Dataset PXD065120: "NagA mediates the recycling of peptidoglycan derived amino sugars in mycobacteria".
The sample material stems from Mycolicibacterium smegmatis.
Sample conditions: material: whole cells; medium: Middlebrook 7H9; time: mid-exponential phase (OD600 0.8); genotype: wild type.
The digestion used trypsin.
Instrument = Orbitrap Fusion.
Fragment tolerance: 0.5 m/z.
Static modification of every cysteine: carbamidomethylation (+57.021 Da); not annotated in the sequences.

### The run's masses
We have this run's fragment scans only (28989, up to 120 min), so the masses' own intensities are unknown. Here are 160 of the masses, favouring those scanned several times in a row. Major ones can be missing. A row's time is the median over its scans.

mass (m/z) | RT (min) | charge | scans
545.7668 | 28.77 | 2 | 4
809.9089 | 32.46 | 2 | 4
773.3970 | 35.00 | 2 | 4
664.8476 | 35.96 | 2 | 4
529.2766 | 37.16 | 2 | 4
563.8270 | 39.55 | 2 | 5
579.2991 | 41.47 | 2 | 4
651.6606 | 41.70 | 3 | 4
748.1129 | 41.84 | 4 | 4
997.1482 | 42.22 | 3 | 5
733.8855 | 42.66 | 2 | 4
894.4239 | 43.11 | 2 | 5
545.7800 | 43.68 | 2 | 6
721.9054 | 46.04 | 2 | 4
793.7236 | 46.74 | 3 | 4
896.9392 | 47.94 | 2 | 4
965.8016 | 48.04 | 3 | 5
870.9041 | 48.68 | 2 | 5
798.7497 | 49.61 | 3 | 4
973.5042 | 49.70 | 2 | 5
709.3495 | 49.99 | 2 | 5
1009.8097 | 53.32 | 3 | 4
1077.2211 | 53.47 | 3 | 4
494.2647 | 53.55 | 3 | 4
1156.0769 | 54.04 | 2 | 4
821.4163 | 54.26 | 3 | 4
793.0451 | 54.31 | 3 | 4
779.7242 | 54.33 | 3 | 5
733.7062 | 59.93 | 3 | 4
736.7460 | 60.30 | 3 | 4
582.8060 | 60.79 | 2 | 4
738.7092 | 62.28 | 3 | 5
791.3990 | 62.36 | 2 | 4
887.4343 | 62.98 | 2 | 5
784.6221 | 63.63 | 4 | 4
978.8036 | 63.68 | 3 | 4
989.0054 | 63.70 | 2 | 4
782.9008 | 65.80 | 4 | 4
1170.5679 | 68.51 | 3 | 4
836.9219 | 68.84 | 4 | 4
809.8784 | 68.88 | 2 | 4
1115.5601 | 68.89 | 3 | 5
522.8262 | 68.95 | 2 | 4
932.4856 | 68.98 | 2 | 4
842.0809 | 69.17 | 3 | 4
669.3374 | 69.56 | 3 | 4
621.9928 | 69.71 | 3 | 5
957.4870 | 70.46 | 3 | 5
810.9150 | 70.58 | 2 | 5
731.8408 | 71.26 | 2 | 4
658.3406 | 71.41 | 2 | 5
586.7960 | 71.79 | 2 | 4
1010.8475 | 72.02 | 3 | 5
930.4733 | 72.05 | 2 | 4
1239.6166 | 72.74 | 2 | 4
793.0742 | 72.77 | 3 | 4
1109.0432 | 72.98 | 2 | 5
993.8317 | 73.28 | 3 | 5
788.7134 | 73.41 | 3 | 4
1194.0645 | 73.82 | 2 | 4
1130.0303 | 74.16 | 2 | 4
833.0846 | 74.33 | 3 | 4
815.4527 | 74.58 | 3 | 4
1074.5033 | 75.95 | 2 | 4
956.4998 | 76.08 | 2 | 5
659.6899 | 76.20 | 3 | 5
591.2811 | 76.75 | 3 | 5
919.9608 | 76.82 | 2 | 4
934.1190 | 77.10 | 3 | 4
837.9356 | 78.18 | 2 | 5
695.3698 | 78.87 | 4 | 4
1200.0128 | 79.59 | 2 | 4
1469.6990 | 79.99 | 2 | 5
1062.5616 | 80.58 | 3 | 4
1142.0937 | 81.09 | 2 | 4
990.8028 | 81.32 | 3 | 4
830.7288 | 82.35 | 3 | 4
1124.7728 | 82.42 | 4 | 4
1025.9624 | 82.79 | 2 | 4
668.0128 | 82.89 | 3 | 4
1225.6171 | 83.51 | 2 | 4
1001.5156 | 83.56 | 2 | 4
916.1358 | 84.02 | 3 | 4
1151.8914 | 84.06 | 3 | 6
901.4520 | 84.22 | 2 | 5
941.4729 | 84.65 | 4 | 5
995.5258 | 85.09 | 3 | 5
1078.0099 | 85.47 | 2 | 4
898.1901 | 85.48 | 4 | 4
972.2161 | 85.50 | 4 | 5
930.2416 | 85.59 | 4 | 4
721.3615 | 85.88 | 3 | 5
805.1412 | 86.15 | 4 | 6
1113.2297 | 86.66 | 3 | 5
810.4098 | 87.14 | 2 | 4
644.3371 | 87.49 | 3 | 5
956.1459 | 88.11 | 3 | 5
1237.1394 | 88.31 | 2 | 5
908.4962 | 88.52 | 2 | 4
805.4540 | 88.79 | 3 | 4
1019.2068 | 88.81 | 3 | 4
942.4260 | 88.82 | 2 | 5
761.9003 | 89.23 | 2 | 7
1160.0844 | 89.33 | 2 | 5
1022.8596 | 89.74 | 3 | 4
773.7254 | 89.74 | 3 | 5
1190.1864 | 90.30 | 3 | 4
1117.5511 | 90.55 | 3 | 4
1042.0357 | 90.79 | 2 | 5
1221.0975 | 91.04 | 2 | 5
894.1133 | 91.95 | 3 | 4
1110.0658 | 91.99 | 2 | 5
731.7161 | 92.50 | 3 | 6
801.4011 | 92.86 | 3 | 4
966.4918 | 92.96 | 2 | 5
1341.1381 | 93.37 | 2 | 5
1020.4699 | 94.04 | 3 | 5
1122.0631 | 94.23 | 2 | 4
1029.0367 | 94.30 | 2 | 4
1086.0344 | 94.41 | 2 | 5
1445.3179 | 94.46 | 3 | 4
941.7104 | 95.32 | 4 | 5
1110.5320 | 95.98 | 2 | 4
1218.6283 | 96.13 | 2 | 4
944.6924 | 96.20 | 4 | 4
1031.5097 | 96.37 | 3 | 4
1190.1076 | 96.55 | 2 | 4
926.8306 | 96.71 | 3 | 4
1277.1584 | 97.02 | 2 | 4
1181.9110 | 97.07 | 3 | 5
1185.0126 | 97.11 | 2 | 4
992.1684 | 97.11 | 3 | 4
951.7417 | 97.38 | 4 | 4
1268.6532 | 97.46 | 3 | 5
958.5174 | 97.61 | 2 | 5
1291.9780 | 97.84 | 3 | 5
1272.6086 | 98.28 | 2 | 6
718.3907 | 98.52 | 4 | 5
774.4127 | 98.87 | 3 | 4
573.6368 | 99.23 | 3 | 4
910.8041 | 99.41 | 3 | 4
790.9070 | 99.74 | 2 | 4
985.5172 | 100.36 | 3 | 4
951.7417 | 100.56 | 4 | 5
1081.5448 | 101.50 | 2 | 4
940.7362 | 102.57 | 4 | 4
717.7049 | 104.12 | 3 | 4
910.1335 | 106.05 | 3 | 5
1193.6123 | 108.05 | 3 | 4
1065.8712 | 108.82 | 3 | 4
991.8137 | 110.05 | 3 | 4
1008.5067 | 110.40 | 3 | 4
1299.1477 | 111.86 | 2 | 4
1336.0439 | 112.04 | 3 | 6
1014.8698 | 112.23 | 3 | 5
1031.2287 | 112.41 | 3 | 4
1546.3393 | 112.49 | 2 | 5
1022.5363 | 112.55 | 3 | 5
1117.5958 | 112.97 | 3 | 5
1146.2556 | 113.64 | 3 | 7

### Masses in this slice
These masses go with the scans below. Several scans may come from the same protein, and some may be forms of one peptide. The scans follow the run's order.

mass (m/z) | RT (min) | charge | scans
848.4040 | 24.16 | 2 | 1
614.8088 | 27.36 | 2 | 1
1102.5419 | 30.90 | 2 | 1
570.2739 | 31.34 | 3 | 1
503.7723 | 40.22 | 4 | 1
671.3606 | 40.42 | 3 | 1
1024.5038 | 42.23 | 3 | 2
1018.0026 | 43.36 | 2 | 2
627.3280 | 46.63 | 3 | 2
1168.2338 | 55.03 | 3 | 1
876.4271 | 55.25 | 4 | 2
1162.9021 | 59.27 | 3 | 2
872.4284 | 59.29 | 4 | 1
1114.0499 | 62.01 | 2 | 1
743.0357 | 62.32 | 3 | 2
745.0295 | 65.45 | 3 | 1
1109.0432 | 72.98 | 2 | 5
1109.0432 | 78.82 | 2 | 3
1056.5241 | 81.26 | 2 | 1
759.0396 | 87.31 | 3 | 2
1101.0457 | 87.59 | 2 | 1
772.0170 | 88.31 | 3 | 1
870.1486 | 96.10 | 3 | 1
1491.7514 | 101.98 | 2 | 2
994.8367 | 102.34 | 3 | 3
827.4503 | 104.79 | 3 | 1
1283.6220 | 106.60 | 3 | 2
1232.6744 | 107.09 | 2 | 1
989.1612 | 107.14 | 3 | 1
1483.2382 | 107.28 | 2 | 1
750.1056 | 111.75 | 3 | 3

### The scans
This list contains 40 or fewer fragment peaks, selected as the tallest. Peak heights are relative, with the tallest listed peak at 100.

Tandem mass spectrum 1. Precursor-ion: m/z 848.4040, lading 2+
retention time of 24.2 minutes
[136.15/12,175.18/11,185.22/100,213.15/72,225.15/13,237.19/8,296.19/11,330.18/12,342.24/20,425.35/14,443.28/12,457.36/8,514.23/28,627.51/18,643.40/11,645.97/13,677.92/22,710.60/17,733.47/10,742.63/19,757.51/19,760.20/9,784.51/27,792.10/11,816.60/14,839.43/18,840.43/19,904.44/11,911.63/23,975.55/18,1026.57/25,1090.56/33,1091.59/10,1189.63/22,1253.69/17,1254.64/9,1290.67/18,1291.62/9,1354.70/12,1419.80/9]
Interpreted peaks:
457.36: y4
514.23: y5 +G
643.40: y6 +E
757.51: y7 +N
904.44: y8 +M(+15.99)
975.55: y9 +A
1090.56: y10 +D
1253.69: y11 +Y
627.51: y11++
1354.70: y12 +T
677.92: y12++
742.63: y13++ +E
792.10: y14++ +V
213.15: b2 +IV
342.24: b3 +E
443.28: b4 +T
733.47: y13-H2O++
425.35: b4-H2O
185.22: a2
839.43: parent-H2O++
136.15: immonium Y
1091.59: y10 13C
1254.64: y11 13C
Proposed sequence: IVETYDAM(+15.99)NEGGPRK
Reliability: 99%

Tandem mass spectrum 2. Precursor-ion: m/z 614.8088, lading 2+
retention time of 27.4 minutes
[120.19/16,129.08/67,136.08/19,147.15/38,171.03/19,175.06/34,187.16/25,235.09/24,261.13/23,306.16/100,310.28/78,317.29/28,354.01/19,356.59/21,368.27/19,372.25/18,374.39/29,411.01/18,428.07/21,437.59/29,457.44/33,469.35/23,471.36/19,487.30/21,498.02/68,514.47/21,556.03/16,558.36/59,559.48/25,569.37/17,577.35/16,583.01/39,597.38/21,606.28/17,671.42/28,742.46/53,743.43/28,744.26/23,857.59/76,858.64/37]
Interpreted peaks:
175.06: y1 +R
374.39: y3 +AQ
558.36: y5 +AL
742.46: y7 +AL
857.59: y8 +D
498.02: y9++ +H
235.09: b2 +M(+15.99)S
372.25: b3 +H
354.01: b3-H2O
120.19: a1
469.35: y4-H2O or b4-H2O
487.30: y4 or b4
671.42: y6 or b6
559.48: y5 13C
743.43: y7 13C
858.64: y8 13C
Proposed sequence: M(+15.99)SHDALALAQR
Reliability: 99%

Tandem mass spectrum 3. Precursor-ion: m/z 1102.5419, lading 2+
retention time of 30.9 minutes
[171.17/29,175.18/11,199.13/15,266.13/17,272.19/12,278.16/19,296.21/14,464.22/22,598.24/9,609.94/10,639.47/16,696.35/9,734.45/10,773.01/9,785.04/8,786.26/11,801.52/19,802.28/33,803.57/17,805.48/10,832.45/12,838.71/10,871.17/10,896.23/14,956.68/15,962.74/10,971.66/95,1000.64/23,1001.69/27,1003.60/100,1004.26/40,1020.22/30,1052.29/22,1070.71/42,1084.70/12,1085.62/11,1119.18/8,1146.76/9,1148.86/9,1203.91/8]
Interpreted peaks:
175.18: y1 +R
272.19: y2 +P
639.47: y7
871.17: y18++
1003.60: y21++ +PPA
1052.29: y22++ +P
199.13: b2 +TP
296.21: b3 +P
464.22: b5 +PA
278.16: b3-H2O
171.17: a2
805.48: a9
Proposed sequence: TPPPAPANSSQAPTTM(+15.99)GPAAAPR
Reliability: 90%

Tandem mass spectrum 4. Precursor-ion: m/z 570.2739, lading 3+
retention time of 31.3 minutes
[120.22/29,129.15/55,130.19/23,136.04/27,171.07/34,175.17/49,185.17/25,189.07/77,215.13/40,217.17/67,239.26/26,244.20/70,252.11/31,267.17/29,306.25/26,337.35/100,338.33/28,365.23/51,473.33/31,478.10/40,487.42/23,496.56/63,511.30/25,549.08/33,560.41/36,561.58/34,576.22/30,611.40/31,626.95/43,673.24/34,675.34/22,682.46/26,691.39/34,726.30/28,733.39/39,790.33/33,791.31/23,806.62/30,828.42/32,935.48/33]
Interpreted peaks:
175.17: y1 +R
560.41: y4 +HM(+15.99)T
675.34: y5 +D
790.33: y6 +D
673.24: y11++
171.07: b2 +IG
365.23: b4 +GH
806.62: b8
Proposed sequence: IGGHLVDNIDDHM(+15.99)TR
Reliability: 99%

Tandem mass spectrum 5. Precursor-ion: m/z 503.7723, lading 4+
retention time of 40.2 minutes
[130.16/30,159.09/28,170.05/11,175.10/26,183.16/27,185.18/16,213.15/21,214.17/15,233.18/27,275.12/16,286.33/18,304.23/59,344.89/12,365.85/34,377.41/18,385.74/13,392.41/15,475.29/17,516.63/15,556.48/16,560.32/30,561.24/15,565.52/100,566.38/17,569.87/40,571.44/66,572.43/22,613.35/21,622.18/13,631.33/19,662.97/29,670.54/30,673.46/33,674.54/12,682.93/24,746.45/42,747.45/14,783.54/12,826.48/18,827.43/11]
Interpreted peaks:
175.10: y1 +R
304.23: y2 +E
565.52: y10++
377.41: y10+++
622.18: y11++ +L
670.54: y12++ +P
783.54: y14++ +LI
275.12: b2 +HH
560.32: b5 +ATL
673.46: b6 +I
385.74: b7++ +P
365.85: b11+++
662.97: b13++ +TE
344.89: y5++ or y9+++
556.48: y10-H2O++ or y15+++
674.54: b6 13C
Proposed sequence: HHATLIPLPGGTEIRDER
Reliability: 99%

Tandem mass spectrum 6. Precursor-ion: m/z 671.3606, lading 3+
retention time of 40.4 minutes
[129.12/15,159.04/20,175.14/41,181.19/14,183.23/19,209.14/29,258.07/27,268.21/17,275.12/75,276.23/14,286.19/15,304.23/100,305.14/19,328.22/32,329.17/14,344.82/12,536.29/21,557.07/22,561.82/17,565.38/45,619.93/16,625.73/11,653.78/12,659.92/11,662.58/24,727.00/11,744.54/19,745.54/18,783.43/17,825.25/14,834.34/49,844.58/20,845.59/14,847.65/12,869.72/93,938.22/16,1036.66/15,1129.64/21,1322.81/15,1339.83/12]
The same neutral mass as scan 5, at another charge and at about the same time. Shared peaks include that scan's b2, y1, y2, y10++ and y14++.
Interpreted peaks:
175.14: y1 +R
304.23: y2 +E
1129.64: y10
565.38: y10++
1339.83: y12 +PL
727.00: y13++ +I
783.43: y14++ +L
834.34: y15++ +T
869.72: y16++ +A
938.22: y17++ +H
625.73: y17+++
275.12: b2 +HH
286.19: y2-H2O
Proposed sequence: HHATLIPLPGGTEIRDER
Reliability: 99%

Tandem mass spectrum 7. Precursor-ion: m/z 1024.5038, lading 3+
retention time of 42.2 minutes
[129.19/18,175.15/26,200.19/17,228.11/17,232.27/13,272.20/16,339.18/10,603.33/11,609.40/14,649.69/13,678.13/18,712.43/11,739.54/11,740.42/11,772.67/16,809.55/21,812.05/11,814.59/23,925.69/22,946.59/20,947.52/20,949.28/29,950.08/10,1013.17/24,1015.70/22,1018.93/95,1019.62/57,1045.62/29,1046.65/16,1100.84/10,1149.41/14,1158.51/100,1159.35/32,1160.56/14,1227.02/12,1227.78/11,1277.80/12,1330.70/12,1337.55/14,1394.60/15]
Interpreted peaks:
175.15: y1 +R
609.40: y5
809.55: y7 +AE
946.59: y8 +H
1045.62: y9 +V
649.69: y11++ +HD
678.13: y12++ +G
1015.70: y18++
1158.51: y21++ +PTS
772.67: y21+++
1227.02: y22++ +H
228.11: b2 +QV
339.18: b4-NH3
603.33: b6-NH3
739.54: b7-H2O
712.43: b14-H2O++
200.19: a2
740.42: b7-NH3 or y20+++
1018.93: parent-H2O+++
1046.65: y9 13C
Proposed sequence: QVAGYTHPTSGTIKFEGHDVHAEYASLR
Reliability: 90%

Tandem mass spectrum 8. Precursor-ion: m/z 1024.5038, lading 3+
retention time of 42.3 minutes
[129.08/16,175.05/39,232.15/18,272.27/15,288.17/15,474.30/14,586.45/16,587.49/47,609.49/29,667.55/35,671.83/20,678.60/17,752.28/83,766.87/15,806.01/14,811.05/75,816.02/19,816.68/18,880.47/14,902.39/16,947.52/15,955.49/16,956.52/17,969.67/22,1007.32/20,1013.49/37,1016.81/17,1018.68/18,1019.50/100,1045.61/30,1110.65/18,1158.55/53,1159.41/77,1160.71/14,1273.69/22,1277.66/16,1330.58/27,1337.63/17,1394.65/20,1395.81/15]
The same precursor as scan 7 and at about the same time. Recurring here: scan 7's y1, y5, y9 and y21++.
Interpreted peaks:
175.05: y1 +R
288.17: y2 +L
609.49: y5 +YAS
1045.61: y9
1160.71: y10 +D
816.02: y14++
1158.55: y21++
955.49: b9
956.52: b18++
1337.63: y12-NH3
947.52: b18-H2O++
1018.68: parent-H2O+++
Proposed sequence: QVAGYTHPTSGTIKFEGHDVHAEYASLR
Reliability: 90%

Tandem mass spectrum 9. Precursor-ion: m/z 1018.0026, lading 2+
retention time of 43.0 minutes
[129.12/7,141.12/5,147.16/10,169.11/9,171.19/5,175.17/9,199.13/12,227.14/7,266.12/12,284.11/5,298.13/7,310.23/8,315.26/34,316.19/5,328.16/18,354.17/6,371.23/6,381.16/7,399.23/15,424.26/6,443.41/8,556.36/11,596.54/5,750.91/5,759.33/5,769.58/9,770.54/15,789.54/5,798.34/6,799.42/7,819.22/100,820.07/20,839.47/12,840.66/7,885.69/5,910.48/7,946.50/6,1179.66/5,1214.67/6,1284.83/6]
Interpreted peaks:
147.16: y1 +K
315.26: y3 +PA
443.41: y5 +GA
556.36: y6 +L
839.47: y9 +PAD
910.48: y10 +A
770.54: y17++
819.22: y18++ +P
199.13: b2 +TP
328.16: b3 +E
399.23: b4 +A
129.12: y1-H2O
298.13: y3-NH3
310.23: b3-H2O
381.16: b4-H2O
171.19: a2
371.23: a4
840.66: y9 13C
Proposed sequence: TPEAPPASASSEAPADLGAPAK
Reliability: 99%

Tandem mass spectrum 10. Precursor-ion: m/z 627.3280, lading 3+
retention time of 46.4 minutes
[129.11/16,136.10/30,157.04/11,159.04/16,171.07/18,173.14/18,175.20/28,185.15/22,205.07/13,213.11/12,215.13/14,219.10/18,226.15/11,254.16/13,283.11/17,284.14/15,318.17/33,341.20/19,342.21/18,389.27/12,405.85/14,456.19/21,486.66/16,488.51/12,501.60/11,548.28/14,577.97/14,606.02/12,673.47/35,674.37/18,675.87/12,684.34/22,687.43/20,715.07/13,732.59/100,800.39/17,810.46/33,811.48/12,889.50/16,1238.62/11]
Interpreted peaks:
175.20: y1 +R
673.47: y6
810.46: y7 +H
405.85: y7++
1238.62: y11
684.34: y12++ +Q
732.59: y13++ +P
171.07: b2 +IG
318.17: b3 +M(+15.99)
486.66: b9++
157.04: y1-H2O
389.27: a4
674.37: y6 13C
811.48: y7 13C
Proposed sequence: IGM(+15.99)VPQDDVVHGQLTVR
Reliability: 99%

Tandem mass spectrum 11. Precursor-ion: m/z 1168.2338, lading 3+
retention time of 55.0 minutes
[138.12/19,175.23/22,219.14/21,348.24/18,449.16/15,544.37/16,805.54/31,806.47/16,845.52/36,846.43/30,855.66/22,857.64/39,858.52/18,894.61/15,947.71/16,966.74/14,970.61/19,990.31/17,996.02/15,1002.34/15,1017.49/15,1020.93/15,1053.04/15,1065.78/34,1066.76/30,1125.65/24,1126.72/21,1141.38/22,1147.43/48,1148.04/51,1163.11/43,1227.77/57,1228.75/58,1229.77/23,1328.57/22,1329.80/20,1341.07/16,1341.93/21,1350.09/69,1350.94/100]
Interpreted peaks:
175.23: y1 +R
544.37: y5
845.52: y8 +TAE
1017.49: y10 +GD
1227.77: y12 +PI
947.71: y19++
1065.78: y21++ +HV
1350.09: y26++
219.14: b2 +AM(+15.99)
348.24: b3 +E
449.16: b4 +T
966.74: b18++
1002.34: b19++ +A
805.54: b15++ or b8
Proposed sequence: AM(+15.99)ETAGLDPKDIDHVNAHATATPIGDTAEANALR
Reliability: 90%

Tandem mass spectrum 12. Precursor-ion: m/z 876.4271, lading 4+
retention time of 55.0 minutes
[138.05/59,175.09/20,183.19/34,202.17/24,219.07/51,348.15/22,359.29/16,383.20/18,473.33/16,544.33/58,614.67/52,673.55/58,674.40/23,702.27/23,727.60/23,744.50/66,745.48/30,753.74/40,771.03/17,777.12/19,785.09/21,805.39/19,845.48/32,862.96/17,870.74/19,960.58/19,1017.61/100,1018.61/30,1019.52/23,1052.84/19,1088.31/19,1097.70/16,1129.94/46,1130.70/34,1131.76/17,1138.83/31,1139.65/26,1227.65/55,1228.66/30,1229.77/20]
The same neutral mass as scan 11, at another charge and at about the same time. The peaks in common include that scan's b2, b3, y1, y5, y8, y10 and y12.
Interpreted peaks:
175.09: y1 +R
359.29: y3 +AL
473.33: y4 +N
544.33: y5 +A
673.55: y6 +E
744.50: y7 +A
845.48: y8 +T
960.58: y9 +D
1017.61: y10 +G
1227.65: y12 +PI
614.67: y12++
219.07: b2 +AM(+15.99)
348.15: b3 +E
805.39: b8
702.27: b20+++
1088.31: b21++ +A
1138.83: b22++ +T
1052.84: b20++ or y31+++
674.40: y6 13C
745.48: y7 13C
1018.61: y10 13C
1228.66: y12 13C
Proposed sequence: AM(+15.99)ETAGLDPKDIDHVNAHATATPIGDTAEANALR
Reliability: 99%

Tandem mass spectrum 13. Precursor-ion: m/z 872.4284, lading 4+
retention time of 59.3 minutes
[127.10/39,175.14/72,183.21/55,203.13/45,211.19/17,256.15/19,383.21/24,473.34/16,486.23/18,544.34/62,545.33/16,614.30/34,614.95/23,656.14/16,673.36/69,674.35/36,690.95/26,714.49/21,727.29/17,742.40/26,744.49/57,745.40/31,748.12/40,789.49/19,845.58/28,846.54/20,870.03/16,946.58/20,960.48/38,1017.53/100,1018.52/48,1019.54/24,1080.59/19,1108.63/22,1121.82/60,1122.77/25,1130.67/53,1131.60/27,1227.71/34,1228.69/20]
Relative to scan 12, the neutral mass is about 15.99 Da lighter. The peaks in common include scan 12's y4, y5, y6, y7, y9, y10, y12 and y12++. Shifted by that mass: that scan's b2 to 203.13, b8 to 789.49.
Interpreted peaks:
175.14: y1 +R
473.34: y4 +NAL
544.34: y5 +A
673.36: y6 +E
744.49: y7 +A
960.48: y9 +DT
1017.53: y10 +G
1227.71: y12 +PI
614.30: y12++
203.13: b2 +AM
789.49: b8
748.12: b14++
486.23: b5-H2O
845.58: y8 or b16-H2O++
1130.67: y11 or b22++
545.33: y5 13C
745.40: y7 13C
1018.52: y10 13C
1228.69: y12 13C
Proposed sequence: AMETAGLDPKDIDHVNAHATATPIGDTAEANALR
Reliability: 90%

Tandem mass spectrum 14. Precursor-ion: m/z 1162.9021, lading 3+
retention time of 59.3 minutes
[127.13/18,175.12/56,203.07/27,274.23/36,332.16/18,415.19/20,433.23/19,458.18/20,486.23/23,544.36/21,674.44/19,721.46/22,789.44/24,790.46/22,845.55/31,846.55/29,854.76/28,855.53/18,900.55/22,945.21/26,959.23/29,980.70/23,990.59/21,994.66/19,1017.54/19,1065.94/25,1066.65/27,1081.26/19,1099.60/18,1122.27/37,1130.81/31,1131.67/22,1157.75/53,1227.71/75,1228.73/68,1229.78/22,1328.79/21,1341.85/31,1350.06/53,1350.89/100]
Same neutral mass as scan 13, at another charge and at about the same time. Shared peaks include scan 13's b2, b8, y5, y10 and y12.
Interpreted peaks:
544.36: y5
845.55: y8 +TAE
1017.54: y10 +GD
1227.71: y12 +PI
1328.79: y13 +T
1065.94: y21++
1350.06: y26++
900.55: y26+++
203.07: b2 +AM
332.16: b3 +E
433.23: b4 +T
674.44: b7 +AGL
789.44: b8 +D
415.19: b4-H2O
486.23: b5-H2O
175.12: y1 or a2
854.76: b16++ or y17++
1130.81: b22++ or y11
1228.73: y12 13C
Proposed sequence: AMETAGLDPKDIDHVNAHATATPIGDTAEANALR
Reliability: 90%

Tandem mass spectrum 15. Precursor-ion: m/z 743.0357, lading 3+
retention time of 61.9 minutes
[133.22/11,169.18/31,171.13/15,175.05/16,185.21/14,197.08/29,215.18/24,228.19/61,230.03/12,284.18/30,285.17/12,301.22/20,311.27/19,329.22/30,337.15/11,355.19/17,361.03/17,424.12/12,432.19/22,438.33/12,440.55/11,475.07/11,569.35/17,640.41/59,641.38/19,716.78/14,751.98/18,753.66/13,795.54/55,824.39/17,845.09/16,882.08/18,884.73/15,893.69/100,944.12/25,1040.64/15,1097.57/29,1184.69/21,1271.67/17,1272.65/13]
Interpreted peaks:
175.05: y1 +R
361.03: y2 +W
432.19: y3 +A
569.35: y4 +H
640.41: y5 +A
753.66: y6 +I
824.39: y7 +A
1040.64: y9 +SE
1097.57: y10 +G
1184.69: y11 +S
1271.67: y12 +S
716.78: y13++ +C
751.98: y14++ +A
795.54: y15++ +S
845.09: y16++ +V
893.69: y17++ +P
944.12: y18++ +T
228.19: b3 +AGV
641.38: y5 13C
1272.65: y12 13C
Proposed sequence: AGVITPVSACSSGSEAIAHAWR
Reliability: 99%

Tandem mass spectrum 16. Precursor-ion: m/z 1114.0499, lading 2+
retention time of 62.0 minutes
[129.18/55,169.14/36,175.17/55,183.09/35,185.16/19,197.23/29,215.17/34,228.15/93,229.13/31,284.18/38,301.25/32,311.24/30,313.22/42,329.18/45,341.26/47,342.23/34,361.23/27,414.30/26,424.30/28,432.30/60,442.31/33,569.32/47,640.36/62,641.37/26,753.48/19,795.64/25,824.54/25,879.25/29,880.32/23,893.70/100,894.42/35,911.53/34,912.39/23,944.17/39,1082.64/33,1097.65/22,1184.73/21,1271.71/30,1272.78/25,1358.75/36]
Same neutral mass as scan 15, at another charge and at about the same time. The peaks in common include scan 15's y6, y7, y10, y11, y12, y15++, y17++ and y18++.
Interpreted peaks:
175.17: y1 +R
361.23: y2 +W
432.30: y3 +A
569.32: y4 +H
640.36: y5 +A
753.48: y6 +I
824.54: y7 +A
1097.65: y10 +GSE
1184.73: y11 +S
1271.71: y12 +S
795.64: y15++ +SAC
893.70: y17++ +PV
944.17: y18++ +T
129.18: b2 +AG
228.15: b3 +V
341.26: b4 +I
442.31: b5 +T
424.30: b5-H2O
313.22: a4
414.30: a5 or y3-H2O
641.37: y5 13C
1272.78: y12 13C
Proposed sequence: AGVITPVSACSSGSEAIAHAWR
Reliability: 98%

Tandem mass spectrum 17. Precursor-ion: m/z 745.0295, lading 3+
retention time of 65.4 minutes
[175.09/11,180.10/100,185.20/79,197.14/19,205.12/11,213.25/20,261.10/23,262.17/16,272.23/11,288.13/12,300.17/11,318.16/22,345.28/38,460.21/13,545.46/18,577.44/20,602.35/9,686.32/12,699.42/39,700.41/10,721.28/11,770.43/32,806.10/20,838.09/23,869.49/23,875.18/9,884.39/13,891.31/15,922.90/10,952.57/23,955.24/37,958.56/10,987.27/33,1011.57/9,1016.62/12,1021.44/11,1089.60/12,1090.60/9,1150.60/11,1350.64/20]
Interpreted peaks:
175.09: y1 +R
288.13: y2 +L
345.28: y3 +G
460.21: y4 +D
602.35: y6 +AA
699.42: y7 +P
770.43: y8 +A
869.49: y9 +V
1016.62: y10 +M(+15.99)
577.44: y11++ +H
686.32: y13++ +AF
838.09: y16++ +TSD
922.90: y18++ +GI
958.56: y19++ +A
987.27: y20++ +G
261.10: b2 +LM(+15.99)
318.16: b3 +G
300.17: b3-H2O
700.41: y7 13C
Proposed sequence: LM(+15.99)GAGITSDAFHM(+15.99)VAPAADGLR
Reliability: 99%

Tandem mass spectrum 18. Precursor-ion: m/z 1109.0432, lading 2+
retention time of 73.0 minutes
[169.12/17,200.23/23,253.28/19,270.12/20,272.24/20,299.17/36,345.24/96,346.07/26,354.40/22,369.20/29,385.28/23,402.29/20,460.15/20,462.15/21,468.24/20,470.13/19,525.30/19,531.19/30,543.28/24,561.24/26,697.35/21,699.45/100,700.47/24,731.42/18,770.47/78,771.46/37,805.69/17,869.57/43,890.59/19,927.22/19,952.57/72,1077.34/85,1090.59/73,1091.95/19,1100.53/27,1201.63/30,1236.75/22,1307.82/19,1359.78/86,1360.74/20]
Relative to scan 17, this peptide measures about 15.99 Da lighter. Shared peaks include scan 17's y3, y4, y7, y8 and y9.
Interpreted peaks:
345.24: y3 +GLR
460.15: y4 +D
531.19: y5 +A
699.45: y7 +PA
770.47: y8 +A
869.57: y9 +V
543.28: b6
731.42: b8 +TS
1201.63: b12
270.12: y2-H2O
525.30: b6-H2O
402.29: a5
700.47: y7 13C
771.46: y8 13C
Proposed sequence: LMGAGITSDAFHM(+15.99)VAPAADGLR
Reliability: 90%

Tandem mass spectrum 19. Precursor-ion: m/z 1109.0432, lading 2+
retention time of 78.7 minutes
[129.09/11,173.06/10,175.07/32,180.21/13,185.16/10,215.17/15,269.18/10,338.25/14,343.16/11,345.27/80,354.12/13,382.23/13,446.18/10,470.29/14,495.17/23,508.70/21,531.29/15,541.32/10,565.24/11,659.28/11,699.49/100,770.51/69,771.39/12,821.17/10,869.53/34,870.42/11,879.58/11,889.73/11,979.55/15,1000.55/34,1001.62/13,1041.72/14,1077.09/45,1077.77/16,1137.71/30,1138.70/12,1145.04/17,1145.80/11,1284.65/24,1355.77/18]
The same precursor as scan 18, but 6 min later. A modification may sit on another residue here, which would move the fragments between the two sites. Recurring here: scan 18's y3, y5, y7, y8 and y9.
Interpreted peaks:
175.07: y1 +R
345.27: y3 +GL
531.29: y5 +AD
699.49: y7 +PA
770.51: y8 +A
869.53: y9 +V
1000.55: y10 +M
1137.71: y11 +H
1284.65: y12 +F
1355.77: y13 +A
446.18: b5
879.58: b18++
821.17: y16-H2O++
541.32: b6-H2O
771.39: y8 13C
870.42: y9 13C
1001.62: y10 13C
1138.70: y11 13C
Proposed sequence: LM(+15.99)GAGITSDAFHMVAPAADGLR
Reliability: 99%

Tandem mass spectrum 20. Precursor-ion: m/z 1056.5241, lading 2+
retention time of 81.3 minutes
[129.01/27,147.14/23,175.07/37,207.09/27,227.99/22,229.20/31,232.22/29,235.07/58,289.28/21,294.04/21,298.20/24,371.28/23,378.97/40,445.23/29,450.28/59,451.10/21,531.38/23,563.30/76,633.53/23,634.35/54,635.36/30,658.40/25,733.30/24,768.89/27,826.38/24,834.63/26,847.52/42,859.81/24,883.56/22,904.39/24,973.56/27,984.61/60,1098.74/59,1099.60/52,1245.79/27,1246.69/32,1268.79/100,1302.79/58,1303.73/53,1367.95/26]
Interpreted peaks:
175.07: y1 +R
232.22: y2 +G
378.97: y3 +F
450.28: y4 +A
563.30: y5 +L
634.35: y6 +A
733.30: y7 +V
847.52: y8 +N
984.61: y9 +H
1098.74: y11 +GG
1245.79: y12 +F
1302.79: y13 +G
768.89: y15++ +SF
826.38: y16++ +N
235.07: b2 +YA
633.53: b12++
445.23: b4-NH3
207.09: a2
451.10: y4 13C
1303.73: y13 13C
Proposed sequence: YAINNSFGFGGHNVALAFGR
Reliability: 99%

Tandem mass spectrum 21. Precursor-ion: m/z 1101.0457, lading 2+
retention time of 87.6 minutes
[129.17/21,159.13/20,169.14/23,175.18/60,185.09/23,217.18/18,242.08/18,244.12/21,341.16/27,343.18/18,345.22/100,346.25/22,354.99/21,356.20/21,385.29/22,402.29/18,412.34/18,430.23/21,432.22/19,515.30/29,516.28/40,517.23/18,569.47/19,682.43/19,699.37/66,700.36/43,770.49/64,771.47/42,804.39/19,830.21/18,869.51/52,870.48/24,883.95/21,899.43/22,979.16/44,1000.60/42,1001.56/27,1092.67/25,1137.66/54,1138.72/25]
Against scan 18, the neutral mass is about 16.00 Da lighter. The peaks in common include that scan's y3, y7, y8 and y9.
Interpreted peaks:
175.18: y1 +R
345.22: y3 +GL
699.37: y7
770.49: y8 +A
869.51: y9 +V
1000.60: y10 +M
1137.66: y11 +H
569.47: y11++
830.21: y16++
979.16: y20++
430.23: b5
682.43: y7-NH3
412.34: b5-H2O
899.43: b10-H2O
217.18: a2
402.29: a5
515.30: a6
870.48: y9 13C
1001.56: y10 13C
1138.72: y11 13C
Proposed sequence: LMGAGITSDAFHMVAPAADGLR
Reliability: 90%

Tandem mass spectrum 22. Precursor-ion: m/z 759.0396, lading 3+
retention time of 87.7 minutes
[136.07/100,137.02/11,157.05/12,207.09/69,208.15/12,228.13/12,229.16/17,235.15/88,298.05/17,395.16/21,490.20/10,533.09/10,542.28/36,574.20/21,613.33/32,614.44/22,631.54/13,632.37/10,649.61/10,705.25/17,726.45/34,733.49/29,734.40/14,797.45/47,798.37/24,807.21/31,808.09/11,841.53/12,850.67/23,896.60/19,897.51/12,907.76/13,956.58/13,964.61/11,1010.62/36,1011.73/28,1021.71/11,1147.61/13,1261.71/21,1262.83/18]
Relative to scan 20, the neutral mass is about 163.06 Da heavier. The peaks in common include scan 20's b2. Shifted by that mass: that scan's y2 to 395.16 (y3 here), y3 to 542.28 (y4 here), y4 to 613.33 (y5 here), y5 to 726.45 (y6 here), y6 to 797.45 (y7 here).
Interpreted peaks:
395.16: y3 +GRY
542.28: y4 +F
613.33: y5 +A
726.45: y6 +L
797.45: y7 +A
896.60: y8 +V
1010.62: y9 +N
1147.61: y10 +H
574.20: y10++
1261.71: y12 +GG
631.54: y12++
733.49: y14++ +GF
807.21: y15++ +F
850.67: y16++ +S
907.76: y17++ +N
964.61: y18++ +N
235.15: b2 +YA
841.53: y16-H2O++
207.09: a2
136.07: immonium Y
798.37: y7 13C
897.51: y8 13C
1011.73: y9 13C
1262.83: y12 13C
Proposed sequence: YAINNSFGFGGHNVALAFGRY
Reliability: 99%

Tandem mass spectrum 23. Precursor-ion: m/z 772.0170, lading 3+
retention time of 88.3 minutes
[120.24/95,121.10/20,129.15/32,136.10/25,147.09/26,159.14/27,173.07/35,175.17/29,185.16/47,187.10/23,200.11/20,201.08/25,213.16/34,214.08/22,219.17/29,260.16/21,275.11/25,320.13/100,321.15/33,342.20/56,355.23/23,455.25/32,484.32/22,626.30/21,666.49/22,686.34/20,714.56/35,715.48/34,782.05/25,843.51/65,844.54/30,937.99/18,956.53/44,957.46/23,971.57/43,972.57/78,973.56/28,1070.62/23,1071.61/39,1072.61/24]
Interpreted peaks:
147.09: y1 +K
355.23: y3 +HA
484.32: y4 +E
843.51: y7 +ETE
956.53: y8 +I
455.25: y11+++ +M(+15.99)M(+15.99)I
782.05: y14++ +AGA
1071.61: y19++
173.07: b2 +DG
320.13: b3 +F
129.15: y1-H2O
200.11: y2-H2O
971.57: b18-H2O++
201.08: y2-NH3 or b4-H2O++
120.24: immonium F
844.54: y7 13C
957.46: y8 13C
Proposed sequence: DGFVFGEAGAM(+15.99)M(+15.99)IIETEEHAK
Reliability: 90%

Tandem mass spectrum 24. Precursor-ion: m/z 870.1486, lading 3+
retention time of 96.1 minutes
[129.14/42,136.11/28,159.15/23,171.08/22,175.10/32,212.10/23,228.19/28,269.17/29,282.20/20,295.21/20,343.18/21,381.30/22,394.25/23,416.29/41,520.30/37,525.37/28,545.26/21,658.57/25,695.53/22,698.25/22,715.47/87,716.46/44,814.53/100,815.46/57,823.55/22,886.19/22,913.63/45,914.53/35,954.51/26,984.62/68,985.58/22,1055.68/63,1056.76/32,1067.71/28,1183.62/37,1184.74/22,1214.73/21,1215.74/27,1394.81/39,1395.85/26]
Interpreted peaks:
175.10: y1 +R
416.29: y4 +LGA
545.26: y5 +E
658.57: y6 +L
715.47: y7 +G
814.53: y8 +V
913.63: y9 +V
984.62: y10 +A
1055.68: y11 +A
1183.62: y13 +GA
1394.81: y15 +PN
698.25: y15++
228.19: b2 +KV
525.37: b5 +SPL
695.53: b7 +AV
823.55: b8 +Q
954.51: b9 +M
1067.71: b10 +I
1214.73: b11 +M(+15.99)
394.25: b4-H2O
716.46: y7 13C
815.46: y8 13C
985.58: y10 13C
1056.76: y11 13C
1184.74: y13 13C
1395.85: y15 13C
Proposed sequence: KVSPLAVQMIM(+15.99)PNGAAAVVGLELGAR
Reliability: 95%

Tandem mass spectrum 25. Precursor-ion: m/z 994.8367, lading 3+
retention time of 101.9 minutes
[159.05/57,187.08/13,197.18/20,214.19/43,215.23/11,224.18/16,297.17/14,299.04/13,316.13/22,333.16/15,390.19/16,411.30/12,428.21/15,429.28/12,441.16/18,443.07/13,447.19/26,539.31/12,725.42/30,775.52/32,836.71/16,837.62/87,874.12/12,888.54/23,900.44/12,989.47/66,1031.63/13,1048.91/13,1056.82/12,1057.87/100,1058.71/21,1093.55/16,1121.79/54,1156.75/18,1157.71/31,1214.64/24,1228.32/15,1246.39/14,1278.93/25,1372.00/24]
Interpreted peaks:
333.16: y3 +GEK
390.19: y4 +G
447.19: y5 +G
775.52: y9
888.54: y10 +I
1157.71: y13 +AVV
1156.75: y24++
428.21: b3 +QLW
316.13: y3-NH3
411.30: b3-NH3
539.31: b4-H2O
725.42: b6-NH3
214.19: a2
224.18: b2-H2O or y5++
159.05: immonium W
Proposed sequence: QLWENAGAPEVDPDRFAVVIGTGLGGGEK
Reliability: 90%

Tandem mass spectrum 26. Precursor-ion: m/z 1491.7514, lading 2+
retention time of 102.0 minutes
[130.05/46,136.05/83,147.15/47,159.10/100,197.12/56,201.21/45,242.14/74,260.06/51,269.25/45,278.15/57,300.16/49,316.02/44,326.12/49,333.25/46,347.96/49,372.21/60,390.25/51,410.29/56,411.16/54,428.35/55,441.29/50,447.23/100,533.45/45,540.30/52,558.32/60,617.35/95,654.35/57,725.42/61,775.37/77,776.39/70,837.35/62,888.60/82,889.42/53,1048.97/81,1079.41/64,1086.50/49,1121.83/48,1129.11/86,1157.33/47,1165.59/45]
Same neutral mass as scan 25, in a different charge state and at about the same time. Shared peaks include scan 25's b3, y3, y4, y5, y9 and y10.
Interpreted peaks:
147.15: y1 +K
333.25: y3 +GE
390.25: y4 +G
447.23: y5 +G
617.35: y7 +GL
775.37: y9 +GT
888.60: y10 +I
1086.50: y12 +VV
242.14: b2 +QL
428.35: b3 +W
410.29: b3-H2O
540.30: b4-NH3
654.35: b5-NH3
159.10: immonium W
889.42: y10 13C
Proposed sequence: QLWENAGAPEVDPDRFAVVIGTGLGGGEK
Reliability: 90%

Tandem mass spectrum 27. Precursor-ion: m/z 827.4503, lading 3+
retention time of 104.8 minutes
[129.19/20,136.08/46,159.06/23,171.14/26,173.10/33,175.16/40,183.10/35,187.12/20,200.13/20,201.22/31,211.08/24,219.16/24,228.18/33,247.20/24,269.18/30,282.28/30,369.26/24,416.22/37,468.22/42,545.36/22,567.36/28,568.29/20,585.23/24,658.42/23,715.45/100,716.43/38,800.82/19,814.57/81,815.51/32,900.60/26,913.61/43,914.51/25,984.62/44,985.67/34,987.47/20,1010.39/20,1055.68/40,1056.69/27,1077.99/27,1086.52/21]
Compared with scan 24, the neutral mass is about 128.09 Da lighter. Shared peaks include that scan's y4, y5, y6, y7, y8, y9, y10 and y11. Moved by the same mass: scan 24's b7 to 567.36 (b6 here), b11 to 1086.52 (b10 here).
Interpreted peaks:
175.16: y1 +R
416.22: y4 +LGA
545.36: y5 +E
658.42: y6 +L
715.45: y7 +G
814.57: y8 +V
913.61: y9 +V
984.62: y10 +A
1055.68: y11 +A
187.12: b2 +VS
468.22: b5 +PLA
567.36: b6 +V
1086.52: b10
228.18: y2-H2O
159.06: a2
369.26: a4
716.43: y7 13C
815.51: y8 13C
914.51: y9 13C
985.67: y10 13C
1056.69: y11 13C
Proposed sequence: VSPLAVQM(+15.99)IMPNGAAAVVGLELGAR
Reliability: 55%
Other contenders: VSPLAVQMIM(+15.99)PNGAAAVVGLELGAR (prob. 45%)

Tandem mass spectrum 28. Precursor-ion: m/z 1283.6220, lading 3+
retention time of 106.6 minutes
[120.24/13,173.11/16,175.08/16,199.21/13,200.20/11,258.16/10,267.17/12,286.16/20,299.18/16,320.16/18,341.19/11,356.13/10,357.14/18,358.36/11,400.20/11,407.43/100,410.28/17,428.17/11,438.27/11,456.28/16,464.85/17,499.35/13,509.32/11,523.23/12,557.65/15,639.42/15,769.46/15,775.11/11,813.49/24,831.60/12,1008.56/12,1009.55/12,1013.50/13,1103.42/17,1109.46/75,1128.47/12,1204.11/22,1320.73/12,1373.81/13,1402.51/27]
Interpreted peaks:
175.08: y1 +R
813.49: y7
407.43: y7++
464.85: y8++ +D
775.11: y14++
831.60: y15++ +I
1204.11: y22++
1373.81: y25++ +PEL
1402.51: y26++ +G
1109.46: y31+++
1128.47: y32+++ +G
173.11: b2 +TA
320.16: b3 +F
428.17: y3-NH3
499.35: y4-NH3
1008.56: y18-H2O++
1103.42: b11 or y31-H2O+++
Proposed sequence: TAFFGPPSQIGPELGTTNWADIFSTVADDPAEANRR
Reliability: 90%

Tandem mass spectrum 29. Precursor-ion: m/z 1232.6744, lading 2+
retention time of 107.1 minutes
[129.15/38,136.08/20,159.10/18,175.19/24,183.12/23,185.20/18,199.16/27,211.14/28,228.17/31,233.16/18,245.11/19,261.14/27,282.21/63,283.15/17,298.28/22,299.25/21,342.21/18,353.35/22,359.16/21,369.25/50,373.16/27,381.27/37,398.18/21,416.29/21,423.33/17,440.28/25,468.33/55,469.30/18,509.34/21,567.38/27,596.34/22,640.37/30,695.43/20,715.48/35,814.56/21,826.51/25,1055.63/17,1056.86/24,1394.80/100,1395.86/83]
Against scan 24, the neutral mass is about 144.09 Da lighter. Recurring here: that scan's y1, y4, y7, y8, y11 and y15.
Interpreted peaks:
175.19: y1 +R
416.29: y4 +LGA
715.48: y7 +GLE
814.56: y8 +V
1055.63: y11 +AAV
1394.80: y15
468.33: b5
567.38: b6 +V
695.43: b7 +Q
826.51: b8 +M
228.17: y2-H2O
159.10: a2
369.25: a4
440.28: a5
640.37: y6-H2O or y14-H2O++
469.30: b5 13C
1395.86: y15 13C
Proposed sequence: VSPLAVQMIMPNGAAAVVGLELGAR
Reliability: 90%

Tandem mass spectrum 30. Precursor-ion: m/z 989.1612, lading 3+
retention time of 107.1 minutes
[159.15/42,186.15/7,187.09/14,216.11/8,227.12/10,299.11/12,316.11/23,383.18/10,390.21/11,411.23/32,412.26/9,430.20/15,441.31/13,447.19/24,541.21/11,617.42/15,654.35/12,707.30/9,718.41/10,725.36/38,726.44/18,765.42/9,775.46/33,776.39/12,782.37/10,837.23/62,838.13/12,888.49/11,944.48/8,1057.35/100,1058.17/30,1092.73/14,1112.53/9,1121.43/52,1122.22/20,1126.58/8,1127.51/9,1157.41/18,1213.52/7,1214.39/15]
Compared with scan 26, this peptide measures about 17.03 Da lighter. The peaks in common include scan 26's y4, y5, y7, y9 and y10. Shifted by that mass: scan 26's b3 to 411.23.
Interpreted peaks:
390.21: y4
447.19: y5 +G
617.42: y7 +GL
718.41: y8 +T
775.46: y9 +G
888.49: y10 +I
837.23: y17++
944.48: y19++ +VD
1057.35: y21++ +PE
1092.73: y22++ +A
1121.43: y23++ +G
1213.52: y25++ +NA
411.23: b3 +(-17.03)-QLW
654.35: b5 +EN
725.36: b6 +A
782.37: b7 +G
316.11: y3-NH3
430.20: y5-NH3
707.30: b6-H2O
383.18: a3
765.42: b7-NH3 or y24-H2O+++
159.15: immonium W
412.26: b3 13C
726.44: b6 13C
776.39: y9 13C
Proposed sequence: (-17.03)-QLWENAGAPEVDPDRFAVVIGTGLGGGEK
Reliability: 99%

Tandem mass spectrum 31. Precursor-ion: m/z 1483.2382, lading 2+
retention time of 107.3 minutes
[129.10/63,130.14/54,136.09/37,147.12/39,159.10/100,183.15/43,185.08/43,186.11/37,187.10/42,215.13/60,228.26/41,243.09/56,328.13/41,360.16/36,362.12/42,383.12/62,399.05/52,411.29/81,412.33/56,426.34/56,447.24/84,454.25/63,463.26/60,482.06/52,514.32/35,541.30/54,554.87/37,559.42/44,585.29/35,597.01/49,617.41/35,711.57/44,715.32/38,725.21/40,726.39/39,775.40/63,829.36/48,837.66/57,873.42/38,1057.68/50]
Same neutral mass as scan 30, in a different charge state and at about the same time. Recurring here: that scan's b3, b6, y5, y7 and y9.
Interpreted peaks:
147.12: y1 +K
447.24: y5
617.41: y7 +GL
775.40: y9 +GT
411.29: b3 +(-17.03)-QLW
725.21: b6 +ENA
129.10: y1-H2O
383.12: a3
159.10: immonium W
Proposed sequence: (-17.03)-QLWENAGAPEVDPDRFAVVIGTGLGGGEK
Reliability: 60%

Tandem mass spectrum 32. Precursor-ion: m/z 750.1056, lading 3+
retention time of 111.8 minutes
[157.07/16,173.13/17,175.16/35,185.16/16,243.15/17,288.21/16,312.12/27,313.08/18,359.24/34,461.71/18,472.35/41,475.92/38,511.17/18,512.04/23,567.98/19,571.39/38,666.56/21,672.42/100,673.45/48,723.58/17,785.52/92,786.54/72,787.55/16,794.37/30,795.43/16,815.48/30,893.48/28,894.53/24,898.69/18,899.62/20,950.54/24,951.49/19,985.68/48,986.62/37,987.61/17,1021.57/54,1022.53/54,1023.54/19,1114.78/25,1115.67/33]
Interpreted peaks:
175.16: y1 +R
288.21: y2 +L
359.24: y3 +A
472.35: y4 +L
571.39: y5 +V
672.42: y6 +T
785.52: y7 +L
898.69: y8 +I
985.68: y9 +S
1114.78: y10 +E
794.37: b9
893.48: b10 +V
950.54: b11 +G
475.92: b11++
1021.57: b12 +A
511.17: b12++
567.98: b13++ +L
157.07: y1-H2O
723.58: b16-H2O++ or b8
673.45: y6 13C
795.43: b9 13C
986.62: y9 13C
Proposed sequence: SALGHSIGAVGALESILTVLALR
Reliability: 99%

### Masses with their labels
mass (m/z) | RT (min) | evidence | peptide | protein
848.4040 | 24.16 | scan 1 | IVETYDAM(+15.99)NEGGPRK | kasA
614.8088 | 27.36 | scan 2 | M(+15.99)SHDALALAQR | SGNH hydrolase-type esterase domain-containing protein (A0QY05)
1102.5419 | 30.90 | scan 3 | TPPPAPANSSQAPTTM(+15.99)GPAAAPR | Conserved transmembrane ATP-binding protein ABC transporter (I7G4H0)
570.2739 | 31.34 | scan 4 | IGGHLVDNIDDHM(+15.99)TR | kasA
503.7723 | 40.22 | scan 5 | HHATLIPLPGGTEIRDER | Conserved transmembrane ATP-binding protein ABC transporter (I7G4H0)
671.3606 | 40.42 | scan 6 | HHATLIPLPGGTEIRDER | Conserved transmembrane ATP-binding protein ABC transporter (I7G4H0)
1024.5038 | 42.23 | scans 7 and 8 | QVAGYTHPTSGTIKFEGHDVHAEYASLR | Conserved transmembrane ATP-binding protein ABC transporter (I7G4H0)
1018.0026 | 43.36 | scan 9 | TPEAPPASASSEAPADLGAPAK | Conserved transmembrane ATP-binding protein ABC transporter (I7G4H0)
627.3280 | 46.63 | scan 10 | IGM(+15.99)VPQDDVVHGQLTVR | Conserved transmembrane ATP-binding protein ABC transporter (I7G4H0)
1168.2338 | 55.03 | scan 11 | AM(+15.99)ETAGLDPKDIDHVNAHATATPIGDTAEANALR | kasA
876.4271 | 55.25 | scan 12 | AM(+15.99)ETAGLDPKDIDHVNAHATATPIGDTAEANALR | kasA
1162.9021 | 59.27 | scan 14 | AMETAGLDPKDIDHVNAHATATPIGDTAEANALR | kasA
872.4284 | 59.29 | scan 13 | AMETAGLDPKDIDHVNAHATATPIGDTAEANALR | kasA
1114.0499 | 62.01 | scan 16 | AGVITPVSACSSGSEAIAHAWR | kasA
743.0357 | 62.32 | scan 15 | AGVITPVSACSSGSEAIAHAWR | kasA
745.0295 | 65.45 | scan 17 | LM(+15.99)GAGITSDAFHM(+15.99)VAPAADGLR | kasA
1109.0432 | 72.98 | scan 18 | LMGAGITSDAFHM(+15.99)VAPAADGLR | kasA
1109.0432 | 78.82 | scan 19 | LM(+15.99)GAGITSDAFHMVAPAADGLR | kasA
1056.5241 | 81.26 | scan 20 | YAINNSFGFGGHNVALAFGR | kasA
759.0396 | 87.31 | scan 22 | YAINNSFGFGGHNVALAFGRY | kasA
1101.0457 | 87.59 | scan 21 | LMGAGITSDAFHMVAPAADGLR | kasA
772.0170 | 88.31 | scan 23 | DGFVFGEAGAM(+15.99)M(+15.99)IIETEEHAK | kasA
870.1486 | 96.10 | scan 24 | KVSPLAVQMIM(+15.99)PNGAAAVVGLELGAR | kasA
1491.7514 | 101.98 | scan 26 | QLWENAGAPEVDPDRFAVVIGTGLGGGEK | kasA
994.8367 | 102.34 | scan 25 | QLWENAGAPEVDPDRFAVVIGTGLGGGEK | kasA
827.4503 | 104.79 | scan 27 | VSPLAVQM(+15.99)IMPNGAAAVVGLELGAR (site uncertain) | kasA
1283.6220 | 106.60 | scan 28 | TAFFGPPSQIGPELGTTNWADIFSTVADDPAEANRR | Conserved transmembrane ATP-binding protein ABC transporter (I7G4H0)
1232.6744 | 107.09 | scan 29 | VSPLAVQMIMPNGAAAVVGLELGAR | kasA
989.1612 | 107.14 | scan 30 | (-17.03)-QLWENAGAPEVDPDRFAVVIGTGLGGGEK | kasA
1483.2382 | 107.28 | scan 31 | (-17.03)-QLWENAGAPEVDPDRFAVVIGTGLGGGEK (uncertain) | kasA, if the peptide is right
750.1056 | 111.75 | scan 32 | SALGHSIGAVGALESILTVLALR | kasA

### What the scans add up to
- Scans 1, 4, 11, 12, 13, 14, 15, 16, 17, 18, 19, 20, 21, 22, 23, 24, 25, 26, 27, 29, 30 and 32: 12 peptides of 3-oxoacyl-(Acyl-carrier-protein) synthase 1 KasA (kasA, I7FPP0). These scans cover residues 60-74, 93-183, 235-255, 265-286, 294-327, 341-363 and 396-416 of its 416 residues. Scan 31 may belong here too.
- Scans 3, 5, 6, 7, 8, 9, 10 and 28: 6 peptides of Conserved transmembrane ATP-binding protein ABC transporter (MSMEI_1603, I7G4H0). These scans cover residues 211-233, 283-300, 397-424, 427-443, 564-599 and 604-625 of its 902 residues.